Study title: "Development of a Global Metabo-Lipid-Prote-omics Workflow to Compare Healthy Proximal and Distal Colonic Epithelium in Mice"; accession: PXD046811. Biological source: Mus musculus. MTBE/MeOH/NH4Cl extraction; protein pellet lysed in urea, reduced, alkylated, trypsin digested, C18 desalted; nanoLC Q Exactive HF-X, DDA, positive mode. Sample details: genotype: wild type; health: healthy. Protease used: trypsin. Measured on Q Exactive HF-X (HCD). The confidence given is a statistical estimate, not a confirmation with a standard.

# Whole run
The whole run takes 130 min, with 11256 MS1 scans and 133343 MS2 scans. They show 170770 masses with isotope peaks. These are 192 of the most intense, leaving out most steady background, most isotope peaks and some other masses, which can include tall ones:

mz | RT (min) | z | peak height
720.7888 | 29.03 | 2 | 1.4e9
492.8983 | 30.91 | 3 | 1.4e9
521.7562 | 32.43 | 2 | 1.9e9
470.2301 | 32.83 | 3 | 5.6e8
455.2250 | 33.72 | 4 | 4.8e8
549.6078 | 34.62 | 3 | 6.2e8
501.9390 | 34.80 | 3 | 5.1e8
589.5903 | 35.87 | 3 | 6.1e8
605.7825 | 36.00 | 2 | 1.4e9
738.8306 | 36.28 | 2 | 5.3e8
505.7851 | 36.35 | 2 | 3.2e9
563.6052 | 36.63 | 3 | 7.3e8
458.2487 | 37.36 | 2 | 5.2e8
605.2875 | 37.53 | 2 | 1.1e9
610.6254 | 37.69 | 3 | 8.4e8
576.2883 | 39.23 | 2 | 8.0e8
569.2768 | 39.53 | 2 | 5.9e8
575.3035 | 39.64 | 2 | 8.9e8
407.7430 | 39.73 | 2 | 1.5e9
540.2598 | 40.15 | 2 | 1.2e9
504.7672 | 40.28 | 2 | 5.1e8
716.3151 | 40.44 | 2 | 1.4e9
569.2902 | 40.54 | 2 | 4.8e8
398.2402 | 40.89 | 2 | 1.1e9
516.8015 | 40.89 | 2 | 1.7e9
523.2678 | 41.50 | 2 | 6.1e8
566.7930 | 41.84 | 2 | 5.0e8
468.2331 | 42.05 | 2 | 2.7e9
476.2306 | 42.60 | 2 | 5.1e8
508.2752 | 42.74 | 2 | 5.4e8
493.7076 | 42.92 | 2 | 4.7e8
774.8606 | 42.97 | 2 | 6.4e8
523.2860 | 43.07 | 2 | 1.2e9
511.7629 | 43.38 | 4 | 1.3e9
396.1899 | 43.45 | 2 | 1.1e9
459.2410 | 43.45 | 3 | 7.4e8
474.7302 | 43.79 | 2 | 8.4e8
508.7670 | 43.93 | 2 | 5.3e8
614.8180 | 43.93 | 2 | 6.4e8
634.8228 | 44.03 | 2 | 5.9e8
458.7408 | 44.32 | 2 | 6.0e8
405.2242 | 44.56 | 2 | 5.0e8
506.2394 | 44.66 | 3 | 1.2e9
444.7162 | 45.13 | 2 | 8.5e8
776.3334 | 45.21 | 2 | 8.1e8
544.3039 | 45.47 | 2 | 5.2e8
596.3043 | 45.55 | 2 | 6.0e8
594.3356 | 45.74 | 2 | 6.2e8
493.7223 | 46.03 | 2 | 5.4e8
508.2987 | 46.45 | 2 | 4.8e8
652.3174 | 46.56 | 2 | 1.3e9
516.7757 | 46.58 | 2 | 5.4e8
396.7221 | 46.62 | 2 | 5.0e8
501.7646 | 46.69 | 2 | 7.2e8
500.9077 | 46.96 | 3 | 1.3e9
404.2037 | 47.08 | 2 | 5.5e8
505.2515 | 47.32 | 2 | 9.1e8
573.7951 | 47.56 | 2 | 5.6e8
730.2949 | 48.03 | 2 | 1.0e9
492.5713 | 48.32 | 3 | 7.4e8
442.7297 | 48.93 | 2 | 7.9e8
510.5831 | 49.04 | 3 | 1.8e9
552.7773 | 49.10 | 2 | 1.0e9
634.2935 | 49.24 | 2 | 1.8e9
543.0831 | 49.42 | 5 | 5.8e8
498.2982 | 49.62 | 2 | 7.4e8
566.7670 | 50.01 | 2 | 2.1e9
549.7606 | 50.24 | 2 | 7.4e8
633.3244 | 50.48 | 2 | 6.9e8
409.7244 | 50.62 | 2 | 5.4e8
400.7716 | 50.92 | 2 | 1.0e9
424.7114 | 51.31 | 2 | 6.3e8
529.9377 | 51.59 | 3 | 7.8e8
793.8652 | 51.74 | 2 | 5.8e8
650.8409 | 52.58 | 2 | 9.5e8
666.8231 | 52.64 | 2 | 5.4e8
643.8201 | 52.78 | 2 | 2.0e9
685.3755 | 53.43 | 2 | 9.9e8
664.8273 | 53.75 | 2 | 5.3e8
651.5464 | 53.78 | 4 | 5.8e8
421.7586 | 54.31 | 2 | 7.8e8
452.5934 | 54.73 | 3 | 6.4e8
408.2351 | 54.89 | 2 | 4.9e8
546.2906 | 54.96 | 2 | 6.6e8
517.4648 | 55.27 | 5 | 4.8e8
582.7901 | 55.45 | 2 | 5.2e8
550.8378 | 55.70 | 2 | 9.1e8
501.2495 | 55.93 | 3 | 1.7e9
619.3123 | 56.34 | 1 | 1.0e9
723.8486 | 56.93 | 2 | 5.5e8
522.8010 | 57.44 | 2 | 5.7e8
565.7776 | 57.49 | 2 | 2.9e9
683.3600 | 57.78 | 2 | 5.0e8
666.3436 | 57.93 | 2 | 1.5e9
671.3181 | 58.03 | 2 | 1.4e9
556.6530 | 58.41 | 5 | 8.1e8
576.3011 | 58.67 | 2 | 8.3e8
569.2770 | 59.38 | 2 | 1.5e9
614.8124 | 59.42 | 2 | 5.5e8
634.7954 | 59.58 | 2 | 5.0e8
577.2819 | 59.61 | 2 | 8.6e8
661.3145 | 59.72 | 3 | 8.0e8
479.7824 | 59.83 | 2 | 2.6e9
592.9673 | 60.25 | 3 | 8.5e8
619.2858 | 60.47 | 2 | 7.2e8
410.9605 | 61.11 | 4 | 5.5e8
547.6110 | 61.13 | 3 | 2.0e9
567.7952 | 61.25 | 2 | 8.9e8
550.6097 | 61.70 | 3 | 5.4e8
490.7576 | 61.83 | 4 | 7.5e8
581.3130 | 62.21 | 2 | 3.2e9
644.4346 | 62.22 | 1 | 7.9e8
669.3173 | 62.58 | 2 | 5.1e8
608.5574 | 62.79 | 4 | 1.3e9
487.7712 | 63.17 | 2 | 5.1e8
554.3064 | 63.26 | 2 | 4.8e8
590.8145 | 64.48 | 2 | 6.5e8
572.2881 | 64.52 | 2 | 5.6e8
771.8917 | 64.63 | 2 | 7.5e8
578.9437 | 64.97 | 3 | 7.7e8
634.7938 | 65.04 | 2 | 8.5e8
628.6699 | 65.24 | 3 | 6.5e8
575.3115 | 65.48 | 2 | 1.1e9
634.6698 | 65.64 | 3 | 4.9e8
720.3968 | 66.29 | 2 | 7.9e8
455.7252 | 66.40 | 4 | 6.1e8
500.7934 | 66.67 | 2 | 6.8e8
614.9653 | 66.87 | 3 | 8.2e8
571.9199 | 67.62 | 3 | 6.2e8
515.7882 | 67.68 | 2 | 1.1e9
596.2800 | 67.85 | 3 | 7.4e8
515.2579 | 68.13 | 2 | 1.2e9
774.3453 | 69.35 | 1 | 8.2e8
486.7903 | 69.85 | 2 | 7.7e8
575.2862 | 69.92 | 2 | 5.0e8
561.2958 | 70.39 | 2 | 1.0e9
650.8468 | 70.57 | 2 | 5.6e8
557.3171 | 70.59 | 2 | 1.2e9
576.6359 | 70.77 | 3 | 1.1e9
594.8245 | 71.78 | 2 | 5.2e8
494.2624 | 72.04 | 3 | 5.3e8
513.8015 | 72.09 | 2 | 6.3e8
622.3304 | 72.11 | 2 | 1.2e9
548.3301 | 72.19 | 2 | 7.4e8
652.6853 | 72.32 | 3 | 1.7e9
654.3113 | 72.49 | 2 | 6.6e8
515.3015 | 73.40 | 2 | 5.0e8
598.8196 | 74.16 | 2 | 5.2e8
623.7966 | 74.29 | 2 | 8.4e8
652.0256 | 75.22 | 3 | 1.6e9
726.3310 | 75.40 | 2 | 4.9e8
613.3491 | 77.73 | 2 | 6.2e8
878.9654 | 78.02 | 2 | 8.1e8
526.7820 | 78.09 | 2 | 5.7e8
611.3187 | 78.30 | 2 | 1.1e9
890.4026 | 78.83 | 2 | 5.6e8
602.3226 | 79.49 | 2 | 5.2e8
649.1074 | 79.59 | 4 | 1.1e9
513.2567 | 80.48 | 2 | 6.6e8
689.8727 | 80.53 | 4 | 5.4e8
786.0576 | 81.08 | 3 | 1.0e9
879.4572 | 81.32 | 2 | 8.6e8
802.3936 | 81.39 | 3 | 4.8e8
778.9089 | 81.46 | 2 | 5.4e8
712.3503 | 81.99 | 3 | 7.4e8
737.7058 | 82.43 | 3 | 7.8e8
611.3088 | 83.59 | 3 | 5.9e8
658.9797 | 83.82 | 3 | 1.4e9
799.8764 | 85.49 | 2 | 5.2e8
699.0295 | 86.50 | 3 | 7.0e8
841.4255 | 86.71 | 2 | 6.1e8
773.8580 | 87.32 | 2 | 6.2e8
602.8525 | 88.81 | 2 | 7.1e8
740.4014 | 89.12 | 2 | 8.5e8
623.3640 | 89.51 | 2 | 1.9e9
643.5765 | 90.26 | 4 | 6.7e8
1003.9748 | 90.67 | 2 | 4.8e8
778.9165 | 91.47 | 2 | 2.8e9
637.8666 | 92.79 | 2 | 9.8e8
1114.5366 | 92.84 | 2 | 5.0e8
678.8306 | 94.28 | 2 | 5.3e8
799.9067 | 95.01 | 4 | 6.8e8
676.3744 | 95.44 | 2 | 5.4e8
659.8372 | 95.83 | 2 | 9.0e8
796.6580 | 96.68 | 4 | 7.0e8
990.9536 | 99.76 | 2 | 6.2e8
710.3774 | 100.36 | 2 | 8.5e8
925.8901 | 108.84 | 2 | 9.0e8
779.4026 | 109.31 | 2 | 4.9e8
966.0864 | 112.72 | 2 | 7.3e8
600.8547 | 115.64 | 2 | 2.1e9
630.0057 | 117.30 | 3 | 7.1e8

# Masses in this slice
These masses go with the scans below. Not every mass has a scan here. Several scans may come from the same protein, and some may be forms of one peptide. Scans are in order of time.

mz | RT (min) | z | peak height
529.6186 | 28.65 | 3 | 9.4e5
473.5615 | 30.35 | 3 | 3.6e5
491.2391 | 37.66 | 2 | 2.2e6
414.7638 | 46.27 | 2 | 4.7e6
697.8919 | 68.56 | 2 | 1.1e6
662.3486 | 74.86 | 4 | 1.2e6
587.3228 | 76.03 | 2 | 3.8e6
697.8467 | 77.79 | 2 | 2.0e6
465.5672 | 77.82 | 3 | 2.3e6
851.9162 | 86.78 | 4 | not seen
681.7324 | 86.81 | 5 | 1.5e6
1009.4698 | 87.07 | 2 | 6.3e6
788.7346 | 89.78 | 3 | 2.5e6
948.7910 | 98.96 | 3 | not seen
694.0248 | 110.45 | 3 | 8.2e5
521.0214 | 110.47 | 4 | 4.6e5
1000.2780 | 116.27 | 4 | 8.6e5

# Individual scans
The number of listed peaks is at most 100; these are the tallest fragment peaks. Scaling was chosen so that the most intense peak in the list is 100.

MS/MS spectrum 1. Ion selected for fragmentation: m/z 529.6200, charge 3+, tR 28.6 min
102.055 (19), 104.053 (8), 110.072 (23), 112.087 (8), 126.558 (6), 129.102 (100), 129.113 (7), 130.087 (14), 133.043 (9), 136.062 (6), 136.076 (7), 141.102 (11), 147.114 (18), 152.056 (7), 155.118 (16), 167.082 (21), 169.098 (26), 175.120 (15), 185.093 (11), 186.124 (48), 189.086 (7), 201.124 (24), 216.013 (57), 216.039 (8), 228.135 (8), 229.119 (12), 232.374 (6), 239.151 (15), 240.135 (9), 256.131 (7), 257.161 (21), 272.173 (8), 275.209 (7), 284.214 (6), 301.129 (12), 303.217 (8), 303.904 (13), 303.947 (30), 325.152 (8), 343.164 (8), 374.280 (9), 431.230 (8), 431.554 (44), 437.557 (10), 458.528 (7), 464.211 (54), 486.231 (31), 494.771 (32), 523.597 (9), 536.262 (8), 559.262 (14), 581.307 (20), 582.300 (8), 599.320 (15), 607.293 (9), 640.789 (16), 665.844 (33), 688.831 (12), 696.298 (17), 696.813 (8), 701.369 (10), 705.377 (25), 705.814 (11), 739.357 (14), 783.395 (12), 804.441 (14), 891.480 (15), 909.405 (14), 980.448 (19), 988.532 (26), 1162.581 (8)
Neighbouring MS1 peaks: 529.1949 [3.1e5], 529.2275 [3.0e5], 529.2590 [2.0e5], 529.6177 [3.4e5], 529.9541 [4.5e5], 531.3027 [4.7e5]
Top candidate: GKAPASSPSVSEDVKK
Conf.: 99%
Matched peaks:
mz,ion
102.055,imm E
129.102,y1-H2O
130.087,y1-NH3
147.114,y1
169.098,b2-NH3
186.124,b2
239.151,b3-H2O
240.135,b3-NH3
256.131,internal-PAS
257.161,b3
275.209,y2
343.164,internal-PASS
374.280,y3
494.771,y9 2+
581.307,b7-H2O
599.320,b7
607.293,b13 2+
665.844,y13 2+
701.369,y14 2+
705.377,y6
783.395,b9
804.441,y7
891.480,y8
988.532,y9
1162.581,y11

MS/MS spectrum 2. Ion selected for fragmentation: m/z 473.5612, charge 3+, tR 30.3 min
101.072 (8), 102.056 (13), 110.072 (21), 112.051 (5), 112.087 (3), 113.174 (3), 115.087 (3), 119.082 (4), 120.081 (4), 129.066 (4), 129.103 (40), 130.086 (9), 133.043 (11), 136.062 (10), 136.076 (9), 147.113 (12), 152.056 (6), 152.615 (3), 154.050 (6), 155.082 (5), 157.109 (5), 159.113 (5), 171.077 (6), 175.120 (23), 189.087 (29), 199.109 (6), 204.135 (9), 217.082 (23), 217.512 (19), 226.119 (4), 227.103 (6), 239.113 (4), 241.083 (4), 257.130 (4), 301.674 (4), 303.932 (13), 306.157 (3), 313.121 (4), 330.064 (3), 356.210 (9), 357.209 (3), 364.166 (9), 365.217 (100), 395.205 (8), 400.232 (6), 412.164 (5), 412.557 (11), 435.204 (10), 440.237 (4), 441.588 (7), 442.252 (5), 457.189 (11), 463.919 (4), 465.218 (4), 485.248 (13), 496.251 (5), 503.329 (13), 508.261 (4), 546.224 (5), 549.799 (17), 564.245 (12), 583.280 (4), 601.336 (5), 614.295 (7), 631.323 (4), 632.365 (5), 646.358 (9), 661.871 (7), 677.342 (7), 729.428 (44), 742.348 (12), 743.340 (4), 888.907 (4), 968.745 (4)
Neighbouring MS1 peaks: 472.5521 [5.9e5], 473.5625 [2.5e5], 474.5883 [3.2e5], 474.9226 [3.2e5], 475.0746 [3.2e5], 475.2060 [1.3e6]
Top candidate: RQAEEQLEAC(+57.02)GK
Conf.: 99%
Matched peaks:
mz,ion
101.072,imm Q
102.056,imm E
112.087,imm R-NH3
129.103,y1-H2O
130.086,y1-NH3
133.043,imm C(cam)
147.113,y1
204.135,y2
356.210,b3
364.166,y3
435.204,y4
485.248,b4
564.245,y5
614.295,b5
677.342,y6
742.348,b6

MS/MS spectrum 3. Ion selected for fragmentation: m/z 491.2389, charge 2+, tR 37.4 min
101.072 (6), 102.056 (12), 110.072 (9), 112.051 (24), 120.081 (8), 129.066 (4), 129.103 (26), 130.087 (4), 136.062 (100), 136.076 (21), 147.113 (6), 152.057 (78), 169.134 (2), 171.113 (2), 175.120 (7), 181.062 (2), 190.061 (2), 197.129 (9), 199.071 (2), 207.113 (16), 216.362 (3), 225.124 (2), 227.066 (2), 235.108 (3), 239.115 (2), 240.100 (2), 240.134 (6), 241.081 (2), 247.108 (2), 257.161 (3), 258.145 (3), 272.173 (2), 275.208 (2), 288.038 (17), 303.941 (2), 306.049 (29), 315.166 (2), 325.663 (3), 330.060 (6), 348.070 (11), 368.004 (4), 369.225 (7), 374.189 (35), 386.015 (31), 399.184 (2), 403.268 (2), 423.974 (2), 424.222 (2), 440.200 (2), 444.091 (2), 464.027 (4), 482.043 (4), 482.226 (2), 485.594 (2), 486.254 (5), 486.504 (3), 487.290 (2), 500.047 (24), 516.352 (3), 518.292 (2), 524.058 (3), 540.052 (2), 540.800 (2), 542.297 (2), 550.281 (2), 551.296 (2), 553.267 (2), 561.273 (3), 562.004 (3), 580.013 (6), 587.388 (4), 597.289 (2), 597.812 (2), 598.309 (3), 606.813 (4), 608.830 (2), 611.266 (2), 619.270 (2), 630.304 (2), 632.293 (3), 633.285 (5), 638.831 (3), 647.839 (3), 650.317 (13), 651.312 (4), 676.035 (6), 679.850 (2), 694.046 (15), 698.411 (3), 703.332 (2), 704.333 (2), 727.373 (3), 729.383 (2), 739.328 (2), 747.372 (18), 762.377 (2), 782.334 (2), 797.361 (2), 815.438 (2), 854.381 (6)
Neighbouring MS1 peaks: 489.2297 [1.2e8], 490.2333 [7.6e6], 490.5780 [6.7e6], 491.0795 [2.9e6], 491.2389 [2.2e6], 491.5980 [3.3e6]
Top candidate: AYPPTSMSK
Conf.: 98%
Matched peaks:
mz,ion
129.103,y1-H2O
130.087,y1-NH3
136.076,imm Y
147.113,y1
207.113,a2
235.108,b2
325.663,y6 2+
374.189,y7 2+
553.267,y5
650.317,y6
747.372,y7

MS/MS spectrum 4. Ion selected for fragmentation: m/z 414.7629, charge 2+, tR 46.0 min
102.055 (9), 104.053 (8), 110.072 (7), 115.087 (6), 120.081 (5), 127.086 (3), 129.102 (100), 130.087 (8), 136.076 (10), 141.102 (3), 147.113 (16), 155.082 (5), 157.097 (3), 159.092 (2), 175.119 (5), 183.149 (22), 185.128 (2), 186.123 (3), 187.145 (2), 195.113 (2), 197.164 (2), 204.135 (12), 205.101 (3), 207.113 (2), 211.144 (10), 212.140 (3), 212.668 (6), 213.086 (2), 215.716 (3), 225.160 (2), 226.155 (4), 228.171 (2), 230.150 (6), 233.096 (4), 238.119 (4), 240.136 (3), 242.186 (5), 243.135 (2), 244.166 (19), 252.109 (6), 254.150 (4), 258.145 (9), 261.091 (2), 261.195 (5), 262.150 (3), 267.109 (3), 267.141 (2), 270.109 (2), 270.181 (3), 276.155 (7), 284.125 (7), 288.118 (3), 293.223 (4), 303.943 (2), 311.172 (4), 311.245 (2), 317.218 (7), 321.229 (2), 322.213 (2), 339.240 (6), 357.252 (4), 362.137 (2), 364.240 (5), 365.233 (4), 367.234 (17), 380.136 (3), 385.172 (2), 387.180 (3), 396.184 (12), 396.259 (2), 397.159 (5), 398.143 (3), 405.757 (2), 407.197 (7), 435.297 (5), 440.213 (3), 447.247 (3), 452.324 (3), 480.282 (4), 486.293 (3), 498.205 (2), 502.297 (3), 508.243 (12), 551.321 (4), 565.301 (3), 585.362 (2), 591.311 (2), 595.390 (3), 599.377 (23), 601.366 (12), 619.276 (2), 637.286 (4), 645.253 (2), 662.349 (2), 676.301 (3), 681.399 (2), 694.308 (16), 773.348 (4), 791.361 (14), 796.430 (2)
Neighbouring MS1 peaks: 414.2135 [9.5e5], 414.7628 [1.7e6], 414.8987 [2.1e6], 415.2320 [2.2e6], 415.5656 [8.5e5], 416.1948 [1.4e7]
Top candidate: TKLELPK
Conf.: 99%
Matched peaks:
mz,ion
102.055,imm E
129.102,y1-H2O
130.087,y1-NH3
147.113,y1
212.140,b2-H2O
226.155,y2-H2O
230.150,b2
244.166,y2
339.240,y3-H2O
357.252,y3
364.240,y6 2+
405.757,p-H2O 2+
486.293,y4
585.362,b5
599.377,y5

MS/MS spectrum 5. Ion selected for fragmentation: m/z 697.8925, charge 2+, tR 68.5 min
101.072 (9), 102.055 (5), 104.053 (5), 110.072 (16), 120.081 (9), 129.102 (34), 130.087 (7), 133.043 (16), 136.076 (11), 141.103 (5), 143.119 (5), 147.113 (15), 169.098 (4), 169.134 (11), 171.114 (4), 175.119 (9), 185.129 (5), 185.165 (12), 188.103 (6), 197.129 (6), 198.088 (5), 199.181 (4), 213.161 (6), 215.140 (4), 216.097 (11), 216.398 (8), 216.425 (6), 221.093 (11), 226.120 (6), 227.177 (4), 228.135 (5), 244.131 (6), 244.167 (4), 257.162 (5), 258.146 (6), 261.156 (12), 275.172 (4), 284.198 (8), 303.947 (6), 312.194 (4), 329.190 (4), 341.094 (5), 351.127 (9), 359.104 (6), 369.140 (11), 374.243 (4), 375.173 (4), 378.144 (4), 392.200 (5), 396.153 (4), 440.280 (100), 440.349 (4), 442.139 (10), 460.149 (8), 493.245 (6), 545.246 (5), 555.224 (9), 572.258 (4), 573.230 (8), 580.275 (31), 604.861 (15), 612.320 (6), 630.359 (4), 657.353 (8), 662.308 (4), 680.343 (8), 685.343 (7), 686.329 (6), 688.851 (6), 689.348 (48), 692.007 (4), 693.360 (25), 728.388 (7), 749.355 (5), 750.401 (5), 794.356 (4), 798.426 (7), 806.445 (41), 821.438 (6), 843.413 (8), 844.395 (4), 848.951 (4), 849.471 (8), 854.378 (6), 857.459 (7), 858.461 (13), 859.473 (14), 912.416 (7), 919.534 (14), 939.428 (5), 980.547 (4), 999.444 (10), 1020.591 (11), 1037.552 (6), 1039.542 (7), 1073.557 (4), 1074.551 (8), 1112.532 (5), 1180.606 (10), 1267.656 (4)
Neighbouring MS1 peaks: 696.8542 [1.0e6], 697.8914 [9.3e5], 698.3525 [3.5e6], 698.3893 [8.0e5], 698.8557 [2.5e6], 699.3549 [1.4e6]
Top candidate: KMDGYILSLVQK
Conf.: 40%
Could also be: something unlisted 60%
Matched peaks:
mz,ion
101.072,imm Q
104.053,imm M
129.102,y1-H2O
130.087,y1-NH3
136.076,imm Y
147.113,y1
257.162,y2-H2O
258.146,y2-NH3
275.172,y2
374.243,y3
375.173,b3
821.438,b7
1020.591,y9
Looks chimeric with: QSC(+57.02)TILISTMNK (2+), giving b2 216.097, y2 261.156, y3 392.200, y4 493.245, y5 580.275, y6 693.360, y7 806.445, y8 919.534, y10 1180.606

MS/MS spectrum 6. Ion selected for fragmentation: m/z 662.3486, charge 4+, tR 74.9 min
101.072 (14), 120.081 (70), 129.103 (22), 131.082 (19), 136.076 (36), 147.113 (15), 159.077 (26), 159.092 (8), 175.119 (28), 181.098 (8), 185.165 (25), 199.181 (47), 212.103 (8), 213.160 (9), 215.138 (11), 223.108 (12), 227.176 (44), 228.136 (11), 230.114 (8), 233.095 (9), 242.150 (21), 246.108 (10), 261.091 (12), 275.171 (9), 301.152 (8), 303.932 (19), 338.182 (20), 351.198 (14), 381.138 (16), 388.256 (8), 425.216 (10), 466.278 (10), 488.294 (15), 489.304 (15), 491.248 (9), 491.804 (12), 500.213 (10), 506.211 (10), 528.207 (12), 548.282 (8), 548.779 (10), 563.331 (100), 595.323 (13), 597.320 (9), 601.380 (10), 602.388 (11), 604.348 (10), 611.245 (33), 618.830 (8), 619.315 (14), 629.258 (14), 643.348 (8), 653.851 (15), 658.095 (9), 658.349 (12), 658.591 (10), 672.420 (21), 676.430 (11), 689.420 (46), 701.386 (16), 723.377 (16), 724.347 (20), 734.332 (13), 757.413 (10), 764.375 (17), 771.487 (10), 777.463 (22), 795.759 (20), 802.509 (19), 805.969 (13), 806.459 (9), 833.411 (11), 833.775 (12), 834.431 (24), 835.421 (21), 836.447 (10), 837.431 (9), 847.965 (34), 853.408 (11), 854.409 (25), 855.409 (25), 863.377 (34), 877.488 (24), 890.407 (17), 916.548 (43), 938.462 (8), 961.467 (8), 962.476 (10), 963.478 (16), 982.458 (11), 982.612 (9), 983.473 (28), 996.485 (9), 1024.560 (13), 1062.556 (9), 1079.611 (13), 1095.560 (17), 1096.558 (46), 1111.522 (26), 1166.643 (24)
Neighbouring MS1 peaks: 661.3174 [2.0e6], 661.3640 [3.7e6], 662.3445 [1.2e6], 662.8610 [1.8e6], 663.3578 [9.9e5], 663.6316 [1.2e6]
Top candidate: LFILQGPEEDREAESELTVTQLK via the M+1 peak
Conf.: 85%
Could also be: something unlisted 15%
Matched peaks:
mz,ion
101.072,imm Q
120.081,imm F
129.103,y1-H2O
147.113,y1
388.256,y3
466.278,y8 2+
489.304,y4
689.420,y6
802.509,y7

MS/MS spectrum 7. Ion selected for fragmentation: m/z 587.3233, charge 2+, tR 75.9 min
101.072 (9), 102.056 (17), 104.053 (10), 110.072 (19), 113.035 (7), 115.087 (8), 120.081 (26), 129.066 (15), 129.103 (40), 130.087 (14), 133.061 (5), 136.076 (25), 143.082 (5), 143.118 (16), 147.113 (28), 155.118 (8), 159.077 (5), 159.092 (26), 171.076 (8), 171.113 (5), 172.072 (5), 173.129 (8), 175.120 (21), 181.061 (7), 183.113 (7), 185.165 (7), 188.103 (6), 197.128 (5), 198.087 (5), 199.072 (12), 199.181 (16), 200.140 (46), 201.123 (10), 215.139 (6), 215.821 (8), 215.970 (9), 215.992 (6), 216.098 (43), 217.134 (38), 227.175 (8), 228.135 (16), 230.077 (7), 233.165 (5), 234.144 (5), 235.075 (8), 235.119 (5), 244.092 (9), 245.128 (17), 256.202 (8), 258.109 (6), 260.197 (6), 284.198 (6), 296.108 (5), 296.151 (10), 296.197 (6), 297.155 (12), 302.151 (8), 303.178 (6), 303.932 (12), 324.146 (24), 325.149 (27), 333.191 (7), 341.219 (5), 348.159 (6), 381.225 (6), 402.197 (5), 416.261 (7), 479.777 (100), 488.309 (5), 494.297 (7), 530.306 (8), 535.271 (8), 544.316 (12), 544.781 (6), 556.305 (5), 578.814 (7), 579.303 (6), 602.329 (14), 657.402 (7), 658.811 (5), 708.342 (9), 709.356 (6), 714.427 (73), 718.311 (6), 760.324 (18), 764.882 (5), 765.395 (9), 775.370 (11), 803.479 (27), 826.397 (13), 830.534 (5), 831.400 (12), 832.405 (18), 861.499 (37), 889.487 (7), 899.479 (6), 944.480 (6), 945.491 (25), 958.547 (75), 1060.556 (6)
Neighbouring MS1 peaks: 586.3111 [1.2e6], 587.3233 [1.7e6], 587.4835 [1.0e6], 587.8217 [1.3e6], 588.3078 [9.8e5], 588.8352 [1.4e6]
Top candidate: TNPFGLQIQR
Conf.: 99%
Matched peaks:
mz,ion
101.072,imm Q
120.081,imm F
175.120,y1
188.103,a2
198.087,b2-H2O
199.072,b2-NH3
216.098,b2
302.151,internal-PFG
303.178,y2
416.261,y3
479.777,y8 2+
544.316,y4
578.814,p-NH3 2+
657.402,y5
714.427,y6
861.499,y7
958.547,y8

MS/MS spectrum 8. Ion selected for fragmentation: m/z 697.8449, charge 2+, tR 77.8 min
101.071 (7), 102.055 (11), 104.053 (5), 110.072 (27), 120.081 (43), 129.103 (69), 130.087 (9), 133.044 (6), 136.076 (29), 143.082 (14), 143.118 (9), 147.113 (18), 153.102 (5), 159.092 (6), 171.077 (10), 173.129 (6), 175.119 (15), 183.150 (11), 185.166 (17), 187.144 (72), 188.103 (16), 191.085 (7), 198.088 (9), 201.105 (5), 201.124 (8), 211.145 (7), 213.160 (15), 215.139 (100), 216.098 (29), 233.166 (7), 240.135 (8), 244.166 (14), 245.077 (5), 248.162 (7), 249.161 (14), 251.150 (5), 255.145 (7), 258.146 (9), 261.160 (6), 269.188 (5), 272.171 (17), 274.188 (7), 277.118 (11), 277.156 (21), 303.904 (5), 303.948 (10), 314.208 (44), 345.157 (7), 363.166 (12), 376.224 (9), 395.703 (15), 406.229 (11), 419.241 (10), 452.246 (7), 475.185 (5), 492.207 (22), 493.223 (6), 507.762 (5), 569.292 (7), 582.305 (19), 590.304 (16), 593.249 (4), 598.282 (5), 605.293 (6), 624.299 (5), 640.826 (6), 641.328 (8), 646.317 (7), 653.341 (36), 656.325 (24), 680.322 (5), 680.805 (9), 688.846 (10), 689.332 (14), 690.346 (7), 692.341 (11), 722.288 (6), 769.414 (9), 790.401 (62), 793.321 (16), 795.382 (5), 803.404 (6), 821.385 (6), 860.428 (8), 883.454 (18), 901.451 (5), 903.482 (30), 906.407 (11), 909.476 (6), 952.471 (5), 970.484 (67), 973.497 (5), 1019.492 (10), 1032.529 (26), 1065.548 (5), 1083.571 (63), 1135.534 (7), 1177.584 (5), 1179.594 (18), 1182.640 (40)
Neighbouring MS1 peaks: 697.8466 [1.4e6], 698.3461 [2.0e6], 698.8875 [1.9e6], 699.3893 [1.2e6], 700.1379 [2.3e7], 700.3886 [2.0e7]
Top candidate: NTFEIHAYFPR
Conf.: 99%
Matched peaks:
mz,ion
102.055,imm E
110.072,imm H
120.081,imm F
136.076,imm Y
175.119,y1
188.103,a2
198.088,b2-H2O
216.098,b2
255.145,y2-NH3
272.171,y2
345.157,b3-H2O
363.166,b3
395.703,y6 2+
419.241,y3
452.246,y7 2+
475.185,b4-NH3
492.207,b4
507.762,y8-H2O 2+
582.305,y4
590.304,y9 2+
605.293,b5
640.826,y10 2+
641.328,y10 2+ M+1
653.341,y5
688.846,p-H2O 2+
689.332,p-NH3 2+
790.401,y6
795.382,b7-H2O
903.482,y7
1032.529,y8
1179.594,y9

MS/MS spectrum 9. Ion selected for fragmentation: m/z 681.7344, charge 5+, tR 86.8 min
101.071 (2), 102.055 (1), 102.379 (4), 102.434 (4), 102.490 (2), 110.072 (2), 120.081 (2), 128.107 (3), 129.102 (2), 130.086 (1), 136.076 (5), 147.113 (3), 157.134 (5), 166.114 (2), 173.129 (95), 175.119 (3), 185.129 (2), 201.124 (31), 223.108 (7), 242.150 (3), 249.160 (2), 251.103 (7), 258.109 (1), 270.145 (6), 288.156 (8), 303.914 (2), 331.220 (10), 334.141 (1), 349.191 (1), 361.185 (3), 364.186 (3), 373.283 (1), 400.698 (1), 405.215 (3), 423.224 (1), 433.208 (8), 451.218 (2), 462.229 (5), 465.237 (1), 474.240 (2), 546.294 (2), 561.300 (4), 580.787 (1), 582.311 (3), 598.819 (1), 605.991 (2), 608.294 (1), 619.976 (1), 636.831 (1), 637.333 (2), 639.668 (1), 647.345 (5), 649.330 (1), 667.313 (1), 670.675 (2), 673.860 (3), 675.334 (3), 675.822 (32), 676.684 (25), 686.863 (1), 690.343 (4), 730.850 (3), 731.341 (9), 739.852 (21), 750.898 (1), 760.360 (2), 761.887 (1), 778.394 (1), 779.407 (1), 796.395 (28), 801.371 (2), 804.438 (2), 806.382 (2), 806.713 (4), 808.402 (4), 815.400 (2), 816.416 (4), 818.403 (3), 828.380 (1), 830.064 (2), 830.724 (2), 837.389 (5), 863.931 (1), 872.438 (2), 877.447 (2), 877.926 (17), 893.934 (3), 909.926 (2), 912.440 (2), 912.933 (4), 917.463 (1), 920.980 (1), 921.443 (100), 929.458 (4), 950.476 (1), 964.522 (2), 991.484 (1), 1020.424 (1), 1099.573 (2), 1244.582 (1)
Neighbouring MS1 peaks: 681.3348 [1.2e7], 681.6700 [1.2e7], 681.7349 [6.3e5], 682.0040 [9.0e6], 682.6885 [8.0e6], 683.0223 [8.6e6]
Top candidate: VPHYDVHSLYGWSQTRPTYEAVQEVTGER
Conf.: 90%
Matched peaks:
mz,ion
101.071,imm Q
102.055,imm E
110.072,imm H
136.076,imm Y
175.119,y1
223.108,y4-NH3 2+
361.185,y3
400.698,y7-H2O 2+
462.229,y4
561.300,y5
675.334,b17 3+
690.343,y6
730.850,y13-H2O 2+
731.341,y13-NH3 2+
739.852,y13 2+
801.371,y7-NH3
806.382,b20 3+
806.713,b20 3+ M+1
818.403,y7
830.064,b21 3+
917.463,y8
1244.582,b21 2+

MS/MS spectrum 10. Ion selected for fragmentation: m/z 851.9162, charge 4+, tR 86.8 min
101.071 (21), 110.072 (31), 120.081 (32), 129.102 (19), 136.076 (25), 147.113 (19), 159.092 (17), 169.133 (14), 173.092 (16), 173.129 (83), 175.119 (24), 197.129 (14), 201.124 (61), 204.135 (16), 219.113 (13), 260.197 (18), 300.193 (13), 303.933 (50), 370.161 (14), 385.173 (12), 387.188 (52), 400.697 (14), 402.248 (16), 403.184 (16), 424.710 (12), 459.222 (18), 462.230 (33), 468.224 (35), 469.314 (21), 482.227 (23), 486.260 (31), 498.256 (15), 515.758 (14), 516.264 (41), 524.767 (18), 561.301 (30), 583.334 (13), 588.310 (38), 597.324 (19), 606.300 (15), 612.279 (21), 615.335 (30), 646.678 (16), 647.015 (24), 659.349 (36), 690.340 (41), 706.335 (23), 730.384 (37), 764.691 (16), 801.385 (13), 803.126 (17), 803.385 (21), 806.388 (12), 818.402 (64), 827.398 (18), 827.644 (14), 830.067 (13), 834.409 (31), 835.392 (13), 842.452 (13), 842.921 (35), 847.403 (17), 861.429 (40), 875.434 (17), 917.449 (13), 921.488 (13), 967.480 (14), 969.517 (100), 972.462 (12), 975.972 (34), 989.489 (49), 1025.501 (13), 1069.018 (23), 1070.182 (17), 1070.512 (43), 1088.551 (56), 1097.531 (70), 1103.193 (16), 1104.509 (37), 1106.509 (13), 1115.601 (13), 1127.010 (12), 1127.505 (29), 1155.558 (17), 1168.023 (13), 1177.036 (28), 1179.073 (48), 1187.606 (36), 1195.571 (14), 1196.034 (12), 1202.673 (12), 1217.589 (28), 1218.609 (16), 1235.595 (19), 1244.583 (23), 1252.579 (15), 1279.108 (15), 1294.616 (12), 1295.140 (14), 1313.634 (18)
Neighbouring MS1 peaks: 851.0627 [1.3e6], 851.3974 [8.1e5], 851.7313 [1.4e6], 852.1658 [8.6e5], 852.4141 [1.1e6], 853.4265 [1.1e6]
The same neutral mass as scan 9, in a different charge state and at about the same time. Shared peaks include scan 9's b20 3+, b21 2+, b21 3+, y1, y4, y5, y6 and y7.
Top candidate: VPHYDVHSLYGWSQTRPTYEAVQEVTGER
Conf.: 99%
Matched peaks:
mz,ion
101.071,imm Q
110.072,imm H
136.076,imm Y
159.092,imm W
169.133,a2
175.119,y1
197.129,b2
387.188,internal-EVTG
400.697,y7-H2O 2+
424.710,b7 2+
459.222,b8-H2O 2+
462.230,y4
468.224,b8 2+
515.758,b9-H2O 2+
524.767,b9 2+
561.301,y5
606.300,b10 2+
612.279,b5
690.340,y6
801.385,y7-NH3
806.388,b20 3+
818.402,y7
830.067,b21 3+
835.392,b14 2+
847.403,p-H2O 4+
967.480,y17-NH3 2+
975.972,y17 2+
1069.018,y18 2+
1070.182,y27 3+
1070.512,y27 3+ M+1
1097.531,y19 2+
1179.073,y20 2+
1235.595,y21 2+
1244.583,b21 2+
1279.108,y22 2+

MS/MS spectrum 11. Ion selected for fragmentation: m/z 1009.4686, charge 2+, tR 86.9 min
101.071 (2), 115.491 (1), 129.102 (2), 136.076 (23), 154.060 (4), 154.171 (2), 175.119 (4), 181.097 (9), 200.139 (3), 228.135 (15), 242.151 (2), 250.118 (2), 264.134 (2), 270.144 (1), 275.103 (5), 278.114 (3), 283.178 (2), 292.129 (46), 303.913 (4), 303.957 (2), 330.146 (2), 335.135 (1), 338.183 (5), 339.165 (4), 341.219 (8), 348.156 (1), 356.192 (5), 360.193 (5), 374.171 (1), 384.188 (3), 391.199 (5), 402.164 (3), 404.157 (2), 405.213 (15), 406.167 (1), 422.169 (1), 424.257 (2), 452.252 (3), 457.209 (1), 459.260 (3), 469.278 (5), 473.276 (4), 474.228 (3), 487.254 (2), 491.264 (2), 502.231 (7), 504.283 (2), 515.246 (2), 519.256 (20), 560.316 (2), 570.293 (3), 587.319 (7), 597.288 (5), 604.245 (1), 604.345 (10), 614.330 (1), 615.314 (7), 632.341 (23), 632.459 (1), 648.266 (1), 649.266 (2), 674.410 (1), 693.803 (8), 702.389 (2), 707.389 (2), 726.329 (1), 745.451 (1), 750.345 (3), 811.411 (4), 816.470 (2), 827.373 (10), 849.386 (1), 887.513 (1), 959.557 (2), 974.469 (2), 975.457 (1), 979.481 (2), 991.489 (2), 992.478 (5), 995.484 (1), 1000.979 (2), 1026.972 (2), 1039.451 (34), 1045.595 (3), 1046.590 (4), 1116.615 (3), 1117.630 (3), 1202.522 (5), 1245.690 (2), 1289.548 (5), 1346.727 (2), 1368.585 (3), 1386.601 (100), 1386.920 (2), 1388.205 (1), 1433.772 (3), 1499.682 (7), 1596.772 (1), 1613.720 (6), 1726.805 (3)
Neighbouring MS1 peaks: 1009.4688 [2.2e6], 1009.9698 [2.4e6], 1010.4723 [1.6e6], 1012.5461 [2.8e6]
Top candidate: YQLNLPSYPDTEC(+57.02)VYR
Conf.: 99%
Matched peaks:
mz,ion
101.071,imm Q
136.076,imm Y
175.119,y1
200.139,internal-LN-CO
228.135,internal-LN
242.151,internal-QL
264.134,a2
275.103,b2-NH3
292.129,b2
330.146,internal-PSY-H2O
338.183,y2
341.219,internal-LNL
348.156,internal-PSY
356.192,internal-QLN
405.213,b3
469.278,internal-QLNL
491.264,a4
502.231,b4-NH3
519.256,b4
604.345,a5
614.330,b5-H2O
615.314,b5-NH3
632.341,b5
693.803,y11 2+
726.329,y5
750.345,y12 2+
827.373,y6
979.481,b8
1039.451,y8
1202.522,y9
1289.548,y10
1368.585,y11-H2O
1386.601,y11
1499.682,y12
1613.720,y13
1726.805,y14

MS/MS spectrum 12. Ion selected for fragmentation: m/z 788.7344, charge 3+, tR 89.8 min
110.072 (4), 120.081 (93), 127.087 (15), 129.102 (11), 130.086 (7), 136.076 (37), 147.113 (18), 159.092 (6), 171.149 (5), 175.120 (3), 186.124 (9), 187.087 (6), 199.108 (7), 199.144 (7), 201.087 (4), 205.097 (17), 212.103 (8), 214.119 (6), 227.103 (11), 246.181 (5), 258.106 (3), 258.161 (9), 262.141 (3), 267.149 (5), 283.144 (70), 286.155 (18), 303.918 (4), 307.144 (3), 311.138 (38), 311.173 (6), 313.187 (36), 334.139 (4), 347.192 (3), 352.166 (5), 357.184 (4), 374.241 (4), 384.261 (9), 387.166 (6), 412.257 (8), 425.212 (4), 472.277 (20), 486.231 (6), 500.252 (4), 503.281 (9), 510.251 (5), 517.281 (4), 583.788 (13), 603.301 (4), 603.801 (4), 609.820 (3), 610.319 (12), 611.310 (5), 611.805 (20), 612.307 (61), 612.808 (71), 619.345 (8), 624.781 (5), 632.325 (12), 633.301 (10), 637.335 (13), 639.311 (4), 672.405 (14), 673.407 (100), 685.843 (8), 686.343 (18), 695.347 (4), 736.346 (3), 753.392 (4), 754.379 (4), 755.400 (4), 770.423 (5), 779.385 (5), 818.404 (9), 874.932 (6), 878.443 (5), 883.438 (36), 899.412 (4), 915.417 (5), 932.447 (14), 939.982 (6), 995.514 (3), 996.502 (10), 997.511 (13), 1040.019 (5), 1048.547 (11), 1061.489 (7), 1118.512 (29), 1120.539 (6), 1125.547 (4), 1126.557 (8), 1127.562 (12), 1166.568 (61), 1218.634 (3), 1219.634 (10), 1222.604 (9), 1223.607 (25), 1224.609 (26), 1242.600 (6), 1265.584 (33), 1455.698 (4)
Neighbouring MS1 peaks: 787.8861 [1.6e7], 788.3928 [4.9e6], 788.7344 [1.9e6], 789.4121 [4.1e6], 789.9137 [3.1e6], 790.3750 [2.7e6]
Top candidate: VWAELPNVNVDGSLDHETQLK
Conf.: 90%
Matched peaks:
mz,ion
110.072,imm H
129.102,y1-H2O
130.086,y1-NH3
147.113,y1
159.092,imm W
258.161,a2
286.155,b2
311.173,internal-PNV
313.187,internal-VNV
387.166,internal-WAE
425.212,internal-PNVN
472.277,y4-NH3
486.231,b4
500.252,internal-WAEL
612.808,y11-H2O 2+
639.311,internal-PNVNVD
755.400,y6
874.932,y16-NH3 2+
883.438,y16 2+
939.982,y17 2+
995.514,y18-H2O 2+
1040.019,y19 2+
1127.562,y10
1219.634,b11-H2O
1224.609,y11-H2O
1242.600,y11
1455.698,y13
Looks chimeric with: YFFGENWEEQVK (2+), giving y2 246.181, b2 311.138, y3 374.241, y4 503.281, y5 632.325, y6 818.404, y7 932.447, y8 1061.489, y9 1118.512, y10 1265.584

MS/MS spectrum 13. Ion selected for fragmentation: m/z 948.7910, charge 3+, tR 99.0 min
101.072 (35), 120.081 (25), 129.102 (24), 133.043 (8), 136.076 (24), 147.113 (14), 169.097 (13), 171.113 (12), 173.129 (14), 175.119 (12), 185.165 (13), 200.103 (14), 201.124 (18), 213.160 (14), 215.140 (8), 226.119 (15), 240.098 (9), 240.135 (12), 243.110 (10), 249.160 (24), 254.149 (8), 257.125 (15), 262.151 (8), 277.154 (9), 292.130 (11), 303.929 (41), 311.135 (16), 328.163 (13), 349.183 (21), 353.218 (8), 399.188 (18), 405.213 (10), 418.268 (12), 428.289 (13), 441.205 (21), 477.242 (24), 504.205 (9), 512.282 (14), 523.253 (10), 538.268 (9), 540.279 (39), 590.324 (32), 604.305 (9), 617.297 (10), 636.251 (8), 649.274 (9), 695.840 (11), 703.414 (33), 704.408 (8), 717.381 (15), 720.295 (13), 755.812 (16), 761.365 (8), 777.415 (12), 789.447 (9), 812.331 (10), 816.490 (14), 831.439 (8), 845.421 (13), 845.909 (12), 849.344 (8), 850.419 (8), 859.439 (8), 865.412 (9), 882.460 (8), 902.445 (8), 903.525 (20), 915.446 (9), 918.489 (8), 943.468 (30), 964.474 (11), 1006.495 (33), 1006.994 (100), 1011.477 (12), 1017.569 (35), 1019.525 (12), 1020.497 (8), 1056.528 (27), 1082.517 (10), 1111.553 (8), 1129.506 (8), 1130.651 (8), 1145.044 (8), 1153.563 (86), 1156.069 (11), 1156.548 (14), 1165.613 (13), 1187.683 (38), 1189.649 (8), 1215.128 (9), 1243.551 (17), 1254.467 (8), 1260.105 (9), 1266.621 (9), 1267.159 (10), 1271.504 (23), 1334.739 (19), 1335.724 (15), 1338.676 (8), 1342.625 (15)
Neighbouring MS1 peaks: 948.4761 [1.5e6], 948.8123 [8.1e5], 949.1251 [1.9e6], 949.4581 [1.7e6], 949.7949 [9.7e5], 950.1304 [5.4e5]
Top candidate: NHNGPEYTDQDPAAFGLNSLLLQSSR
Conf.: 99%
Matched peaks:
mz,ion
101.072,imm Q
120.081,imm F
136.076,imm Y
175.119,y1
240.135,internal-PAA
262.151,y2
349.183,y3
477.242,y4
590.324,y5
636.251,b11 2+
649.274,b6
703.414,y6
720.295,b13 2+
755.812,b14 2+
812.331,b7
816.490,y7
849.344,b16-NH3 2+
903.525,y8
1017.569,y9
1130.651,y10
1187.683,y11
1254.467,b11-NH3
1271.504,b11
1334.739,y12

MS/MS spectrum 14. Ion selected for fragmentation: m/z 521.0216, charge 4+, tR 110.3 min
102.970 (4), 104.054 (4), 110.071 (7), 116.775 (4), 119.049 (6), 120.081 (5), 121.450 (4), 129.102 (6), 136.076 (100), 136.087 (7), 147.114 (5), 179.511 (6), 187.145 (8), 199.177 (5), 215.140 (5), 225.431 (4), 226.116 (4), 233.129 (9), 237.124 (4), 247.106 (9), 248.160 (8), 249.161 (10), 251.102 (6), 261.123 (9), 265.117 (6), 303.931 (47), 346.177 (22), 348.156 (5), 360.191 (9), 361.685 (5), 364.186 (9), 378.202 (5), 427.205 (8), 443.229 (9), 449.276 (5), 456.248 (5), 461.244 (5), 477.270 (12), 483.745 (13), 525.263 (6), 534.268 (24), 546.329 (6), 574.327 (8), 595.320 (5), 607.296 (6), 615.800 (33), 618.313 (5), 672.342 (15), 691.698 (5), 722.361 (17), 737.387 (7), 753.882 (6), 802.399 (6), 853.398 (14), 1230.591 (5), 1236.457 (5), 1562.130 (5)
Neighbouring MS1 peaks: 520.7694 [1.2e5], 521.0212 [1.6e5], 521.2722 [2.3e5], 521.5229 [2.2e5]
Top candidate: YSLLPYLYTLMHEAHTK via the M+1 peak
Conf.: 99%
Matched peaks:
mz,ion
104.054,imm M
110.071,imm H
129.102,y1-H2O
136.076,imm Y
147.114,y1
187.145,internal-TL-CO
215.140,internal-TL
233.129,internal-PY-CO
237.124,internal-YT-CO
247.106,internal-YT-H2O
248.160,y2
251.102,b2
261.123,internal-PY
265.117,internal-YT
346.177,b3-H2O
360.191,internal-LYT-H2O
361.685,y6 2+
364.186,b3
378.202,internal-LYT
427.205,y7 2+
449.276,a4
477.270,b4
483.745,y8 2+
525.263,y9-H2O 2+
534.268,y9 2+
546.329,a5
574.327,b5
615.800,y10 2+
672.342,y11 2+
722.361,y6
737.387,b6
753.882,y12 2+
802.399,y13 2+
853.398,y7
1230.591,y10

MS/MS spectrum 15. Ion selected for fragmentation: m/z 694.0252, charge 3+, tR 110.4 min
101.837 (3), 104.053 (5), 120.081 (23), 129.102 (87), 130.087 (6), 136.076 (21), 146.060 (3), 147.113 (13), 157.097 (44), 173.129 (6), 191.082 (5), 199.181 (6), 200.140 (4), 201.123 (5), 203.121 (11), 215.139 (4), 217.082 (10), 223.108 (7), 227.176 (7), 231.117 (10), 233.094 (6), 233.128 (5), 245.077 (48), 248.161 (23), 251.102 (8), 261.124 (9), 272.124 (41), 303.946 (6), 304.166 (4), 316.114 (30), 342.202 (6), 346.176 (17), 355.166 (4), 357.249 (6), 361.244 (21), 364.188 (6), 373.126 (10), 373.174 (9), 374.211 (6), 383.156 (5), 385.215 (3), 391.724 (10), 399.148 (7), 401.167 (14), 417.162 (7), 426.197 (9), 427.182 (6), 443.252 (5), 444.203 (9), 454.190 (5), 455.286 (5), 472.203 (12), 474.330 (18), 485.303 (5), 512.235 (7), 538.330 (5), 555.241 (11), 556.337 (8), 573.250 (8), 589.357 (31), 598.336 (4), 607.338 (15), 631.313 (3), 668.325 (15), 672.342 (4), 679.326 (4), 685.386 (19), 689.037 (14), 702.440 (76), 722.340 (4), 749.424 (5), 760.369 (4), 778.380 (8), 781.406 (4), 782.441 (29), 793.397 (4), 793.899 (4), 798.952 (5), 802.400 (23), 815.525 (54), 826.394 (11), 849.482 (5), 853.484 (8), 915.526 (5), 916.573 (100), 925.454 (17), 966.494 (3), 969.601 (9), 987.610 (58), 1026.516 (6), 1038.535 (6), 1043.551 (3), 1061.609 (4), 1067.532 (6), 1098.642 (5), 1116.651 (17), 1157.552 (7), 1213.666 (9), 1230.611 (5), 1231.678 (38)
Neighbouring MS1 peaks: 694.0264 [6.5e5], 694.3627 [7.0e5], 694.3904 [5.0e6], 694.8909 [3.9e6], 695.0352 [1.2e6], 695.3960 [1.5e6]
Top candidate: YSLLPYLYTLMHEAHTK
Conf.: 90%
Matched peaks:
mz,ion
104.053,imm M
129.102,y1-H2O
130.087,y1-NH3
136.076,imm Y
147.113,y1
223.108,a2
233.094,b2-H2O
248.161,y2
251.102,b2
346.176,b3-H2O
364.188,b3
385.215,y3
672.342,y11 2+
793.397,y13-H2O 2+
793.899,y13-H2O 2+ M+1
802.400,y13 2+
966.494,y8
1067.532,y9
Looks chimeric with: GVDEATIIDILTK (2+), giving b2 157.097, b3 272.124, y3 361.244, b4 401.167, b5 472.203, y4 474.330, b6 573.250, y5 589.357, y6 702.440, y7 815.525, y8 916.573, y9 987.610, y10 1116.651, y11 1231.678

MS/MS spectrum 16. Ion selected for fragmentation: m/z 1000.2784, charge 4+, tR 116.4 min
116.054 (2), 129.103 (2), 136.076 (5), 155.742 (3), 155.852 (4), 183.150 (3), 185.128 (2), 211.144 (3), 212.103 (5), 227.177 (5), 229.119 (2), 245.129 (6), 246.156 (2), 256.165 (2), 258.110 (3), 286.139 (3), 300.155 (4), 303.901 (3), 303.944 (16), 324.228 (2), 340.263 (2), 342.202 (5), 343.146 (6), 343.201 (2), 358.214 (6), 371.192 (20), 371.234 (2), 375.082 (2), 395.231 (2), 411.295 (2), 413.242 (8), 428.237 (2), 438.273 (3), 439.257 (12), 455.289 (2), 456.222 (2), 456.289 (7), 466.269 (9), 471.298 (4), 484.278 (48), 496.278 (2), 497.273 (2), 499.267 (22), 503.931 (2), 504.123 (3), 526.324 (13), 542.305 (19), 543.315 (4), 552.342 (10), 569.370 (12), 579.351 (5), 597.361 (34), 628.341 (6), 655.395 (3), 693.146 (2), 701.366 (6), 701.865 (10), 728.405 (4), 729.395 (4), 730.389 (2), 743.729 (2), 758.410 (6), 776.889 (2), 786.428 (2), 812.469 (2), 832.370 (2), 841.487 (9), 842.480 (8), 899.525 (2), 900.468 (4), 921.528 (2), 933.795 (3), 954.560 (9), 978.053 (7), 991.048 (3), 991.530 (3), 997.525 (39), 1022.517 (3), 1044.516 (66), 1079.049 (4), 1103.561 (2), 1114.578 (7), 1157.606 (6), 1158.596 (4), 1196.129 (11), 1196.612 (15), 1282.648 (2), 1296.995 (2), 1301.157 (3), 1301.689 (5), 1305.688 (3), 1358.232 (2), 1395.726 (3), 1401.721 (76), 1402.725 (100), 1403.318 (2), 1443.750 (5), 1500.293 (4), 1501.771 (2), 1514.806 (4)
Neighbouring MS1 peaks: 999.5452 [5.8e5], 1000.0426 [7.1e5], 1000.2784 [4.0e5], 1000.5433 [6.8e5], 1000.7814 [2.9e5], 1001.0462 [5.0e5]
Top candidate: KPLRYEASTNELVNEELGIAYPIIDGIPNMIPQAAR via the M+2 peak
Conf.: 90%
Matched peaks:
mz,ion
136.076,imm Y
246.156,y2
286.139,internal-IDG
300.155,internal-ELG
324.228,internal-PII
342.202,internal-ELV
413.242,internal-ELGI
439.257,internal-PIID
496.278,internal-PIIDG
499.267,y9 2+
542.305,y5
655.395,y6
701.865,b12 2+
730.389,internal-PLRYEA
786.428,y7
900.468,y8
997.525,y9
1022.517,b18 2+
1079.049,b19 2+
1114.578,b20 2+
1196.129,b21 2+
1282.648,y12
1301.157,b23 2+
1395.726,y13
1402.725,b12
1443.750,b26 2+
1500.293,b27 2+

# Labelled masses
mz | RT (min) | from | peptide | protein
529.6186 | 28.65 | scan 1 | GKAPASSPSVSEDVKK | Slc4a1ap
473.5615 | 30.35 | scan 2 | RQAEEQLEAC(+57.02)GK | Plvap
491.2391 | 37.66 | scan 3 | AYPPTSMSK | Naxe
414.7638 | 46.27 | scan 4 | TKLELPK | Plgrkt
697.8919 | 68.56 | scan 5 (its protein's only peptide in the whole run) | KMDGYILSLVQK (only a guess) | Dact1, if the peptide is right (rests on one peptide)
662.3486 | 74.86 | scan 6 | LFILQGPEEDREAESELTVTQLK via the M+1 peak | Slc4a1ap
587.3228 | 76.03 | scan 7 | TNPFGLQIQR | Mgam2-ps
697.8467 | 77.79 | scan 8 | NTFEIHAYFPR | Mgam2-ps
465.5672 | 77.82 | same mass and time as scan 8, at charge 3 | NTFEIHAYFPR | Mgam2-ps
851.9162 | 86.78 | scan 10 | VPHYDVHSLYGWSQTRPTYEAVQEVTGER | Mgam2-ps
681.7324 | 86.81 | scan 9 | VPHYDVHSLYGWSQTRPTYEAVQEVTGER | Mgam2-ps
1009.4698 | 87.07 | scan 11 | YQLNLPSYPDTEC(+57.02)VYR | Naxe
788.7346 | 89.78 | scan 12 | VWAELPNVNVDGSLDHETQLK | Mgam2-ps
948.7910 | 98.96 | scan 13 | NHNGPEYTDQDPAAFGLNSLLLQSSR | Mgam2-ps
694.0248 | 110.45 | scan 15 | YSLLPYLYTLMHEAHTK | Mgam2-ps
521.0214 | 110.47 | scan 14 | YSLLPYLYTLMHEAHTK via the M+1 peak | Mgam2-ps
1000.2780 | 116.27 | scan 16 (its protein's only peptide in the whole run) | KPLRYEASTNELVNEELGIAYPIIDGIPNMIPQAAR via the M+2 peak | Pyurf (rests on one peptide)

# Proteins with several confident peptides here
- Scans 1 and 6: 2 peptides of Solute carrier family 4 (anion exchanger), member 1, adaptor protein (Slc4a1ap, E9PX68). These scans cover residues 33-48 and 217-239 of its 744 residues.
- Scans 3 and 11: 2 peptides of NAD(P)H-hydrate epimerase (Naxe, Q8K4Z3). These scans cover residues 92-100 and 265-280 of its 282 residues.
- Scans 7, 8, 9, 10, 12, 13, 14 and 15: 6 peptides of Sucrase-isomaltase, intestinal (Mgam2-ps, A0A571BDS5). These scans cover residues 636-661, 1052-1061, 1316-1336, 1437-1465, 1574-1590 and 1630-1640 of its 2379 residues.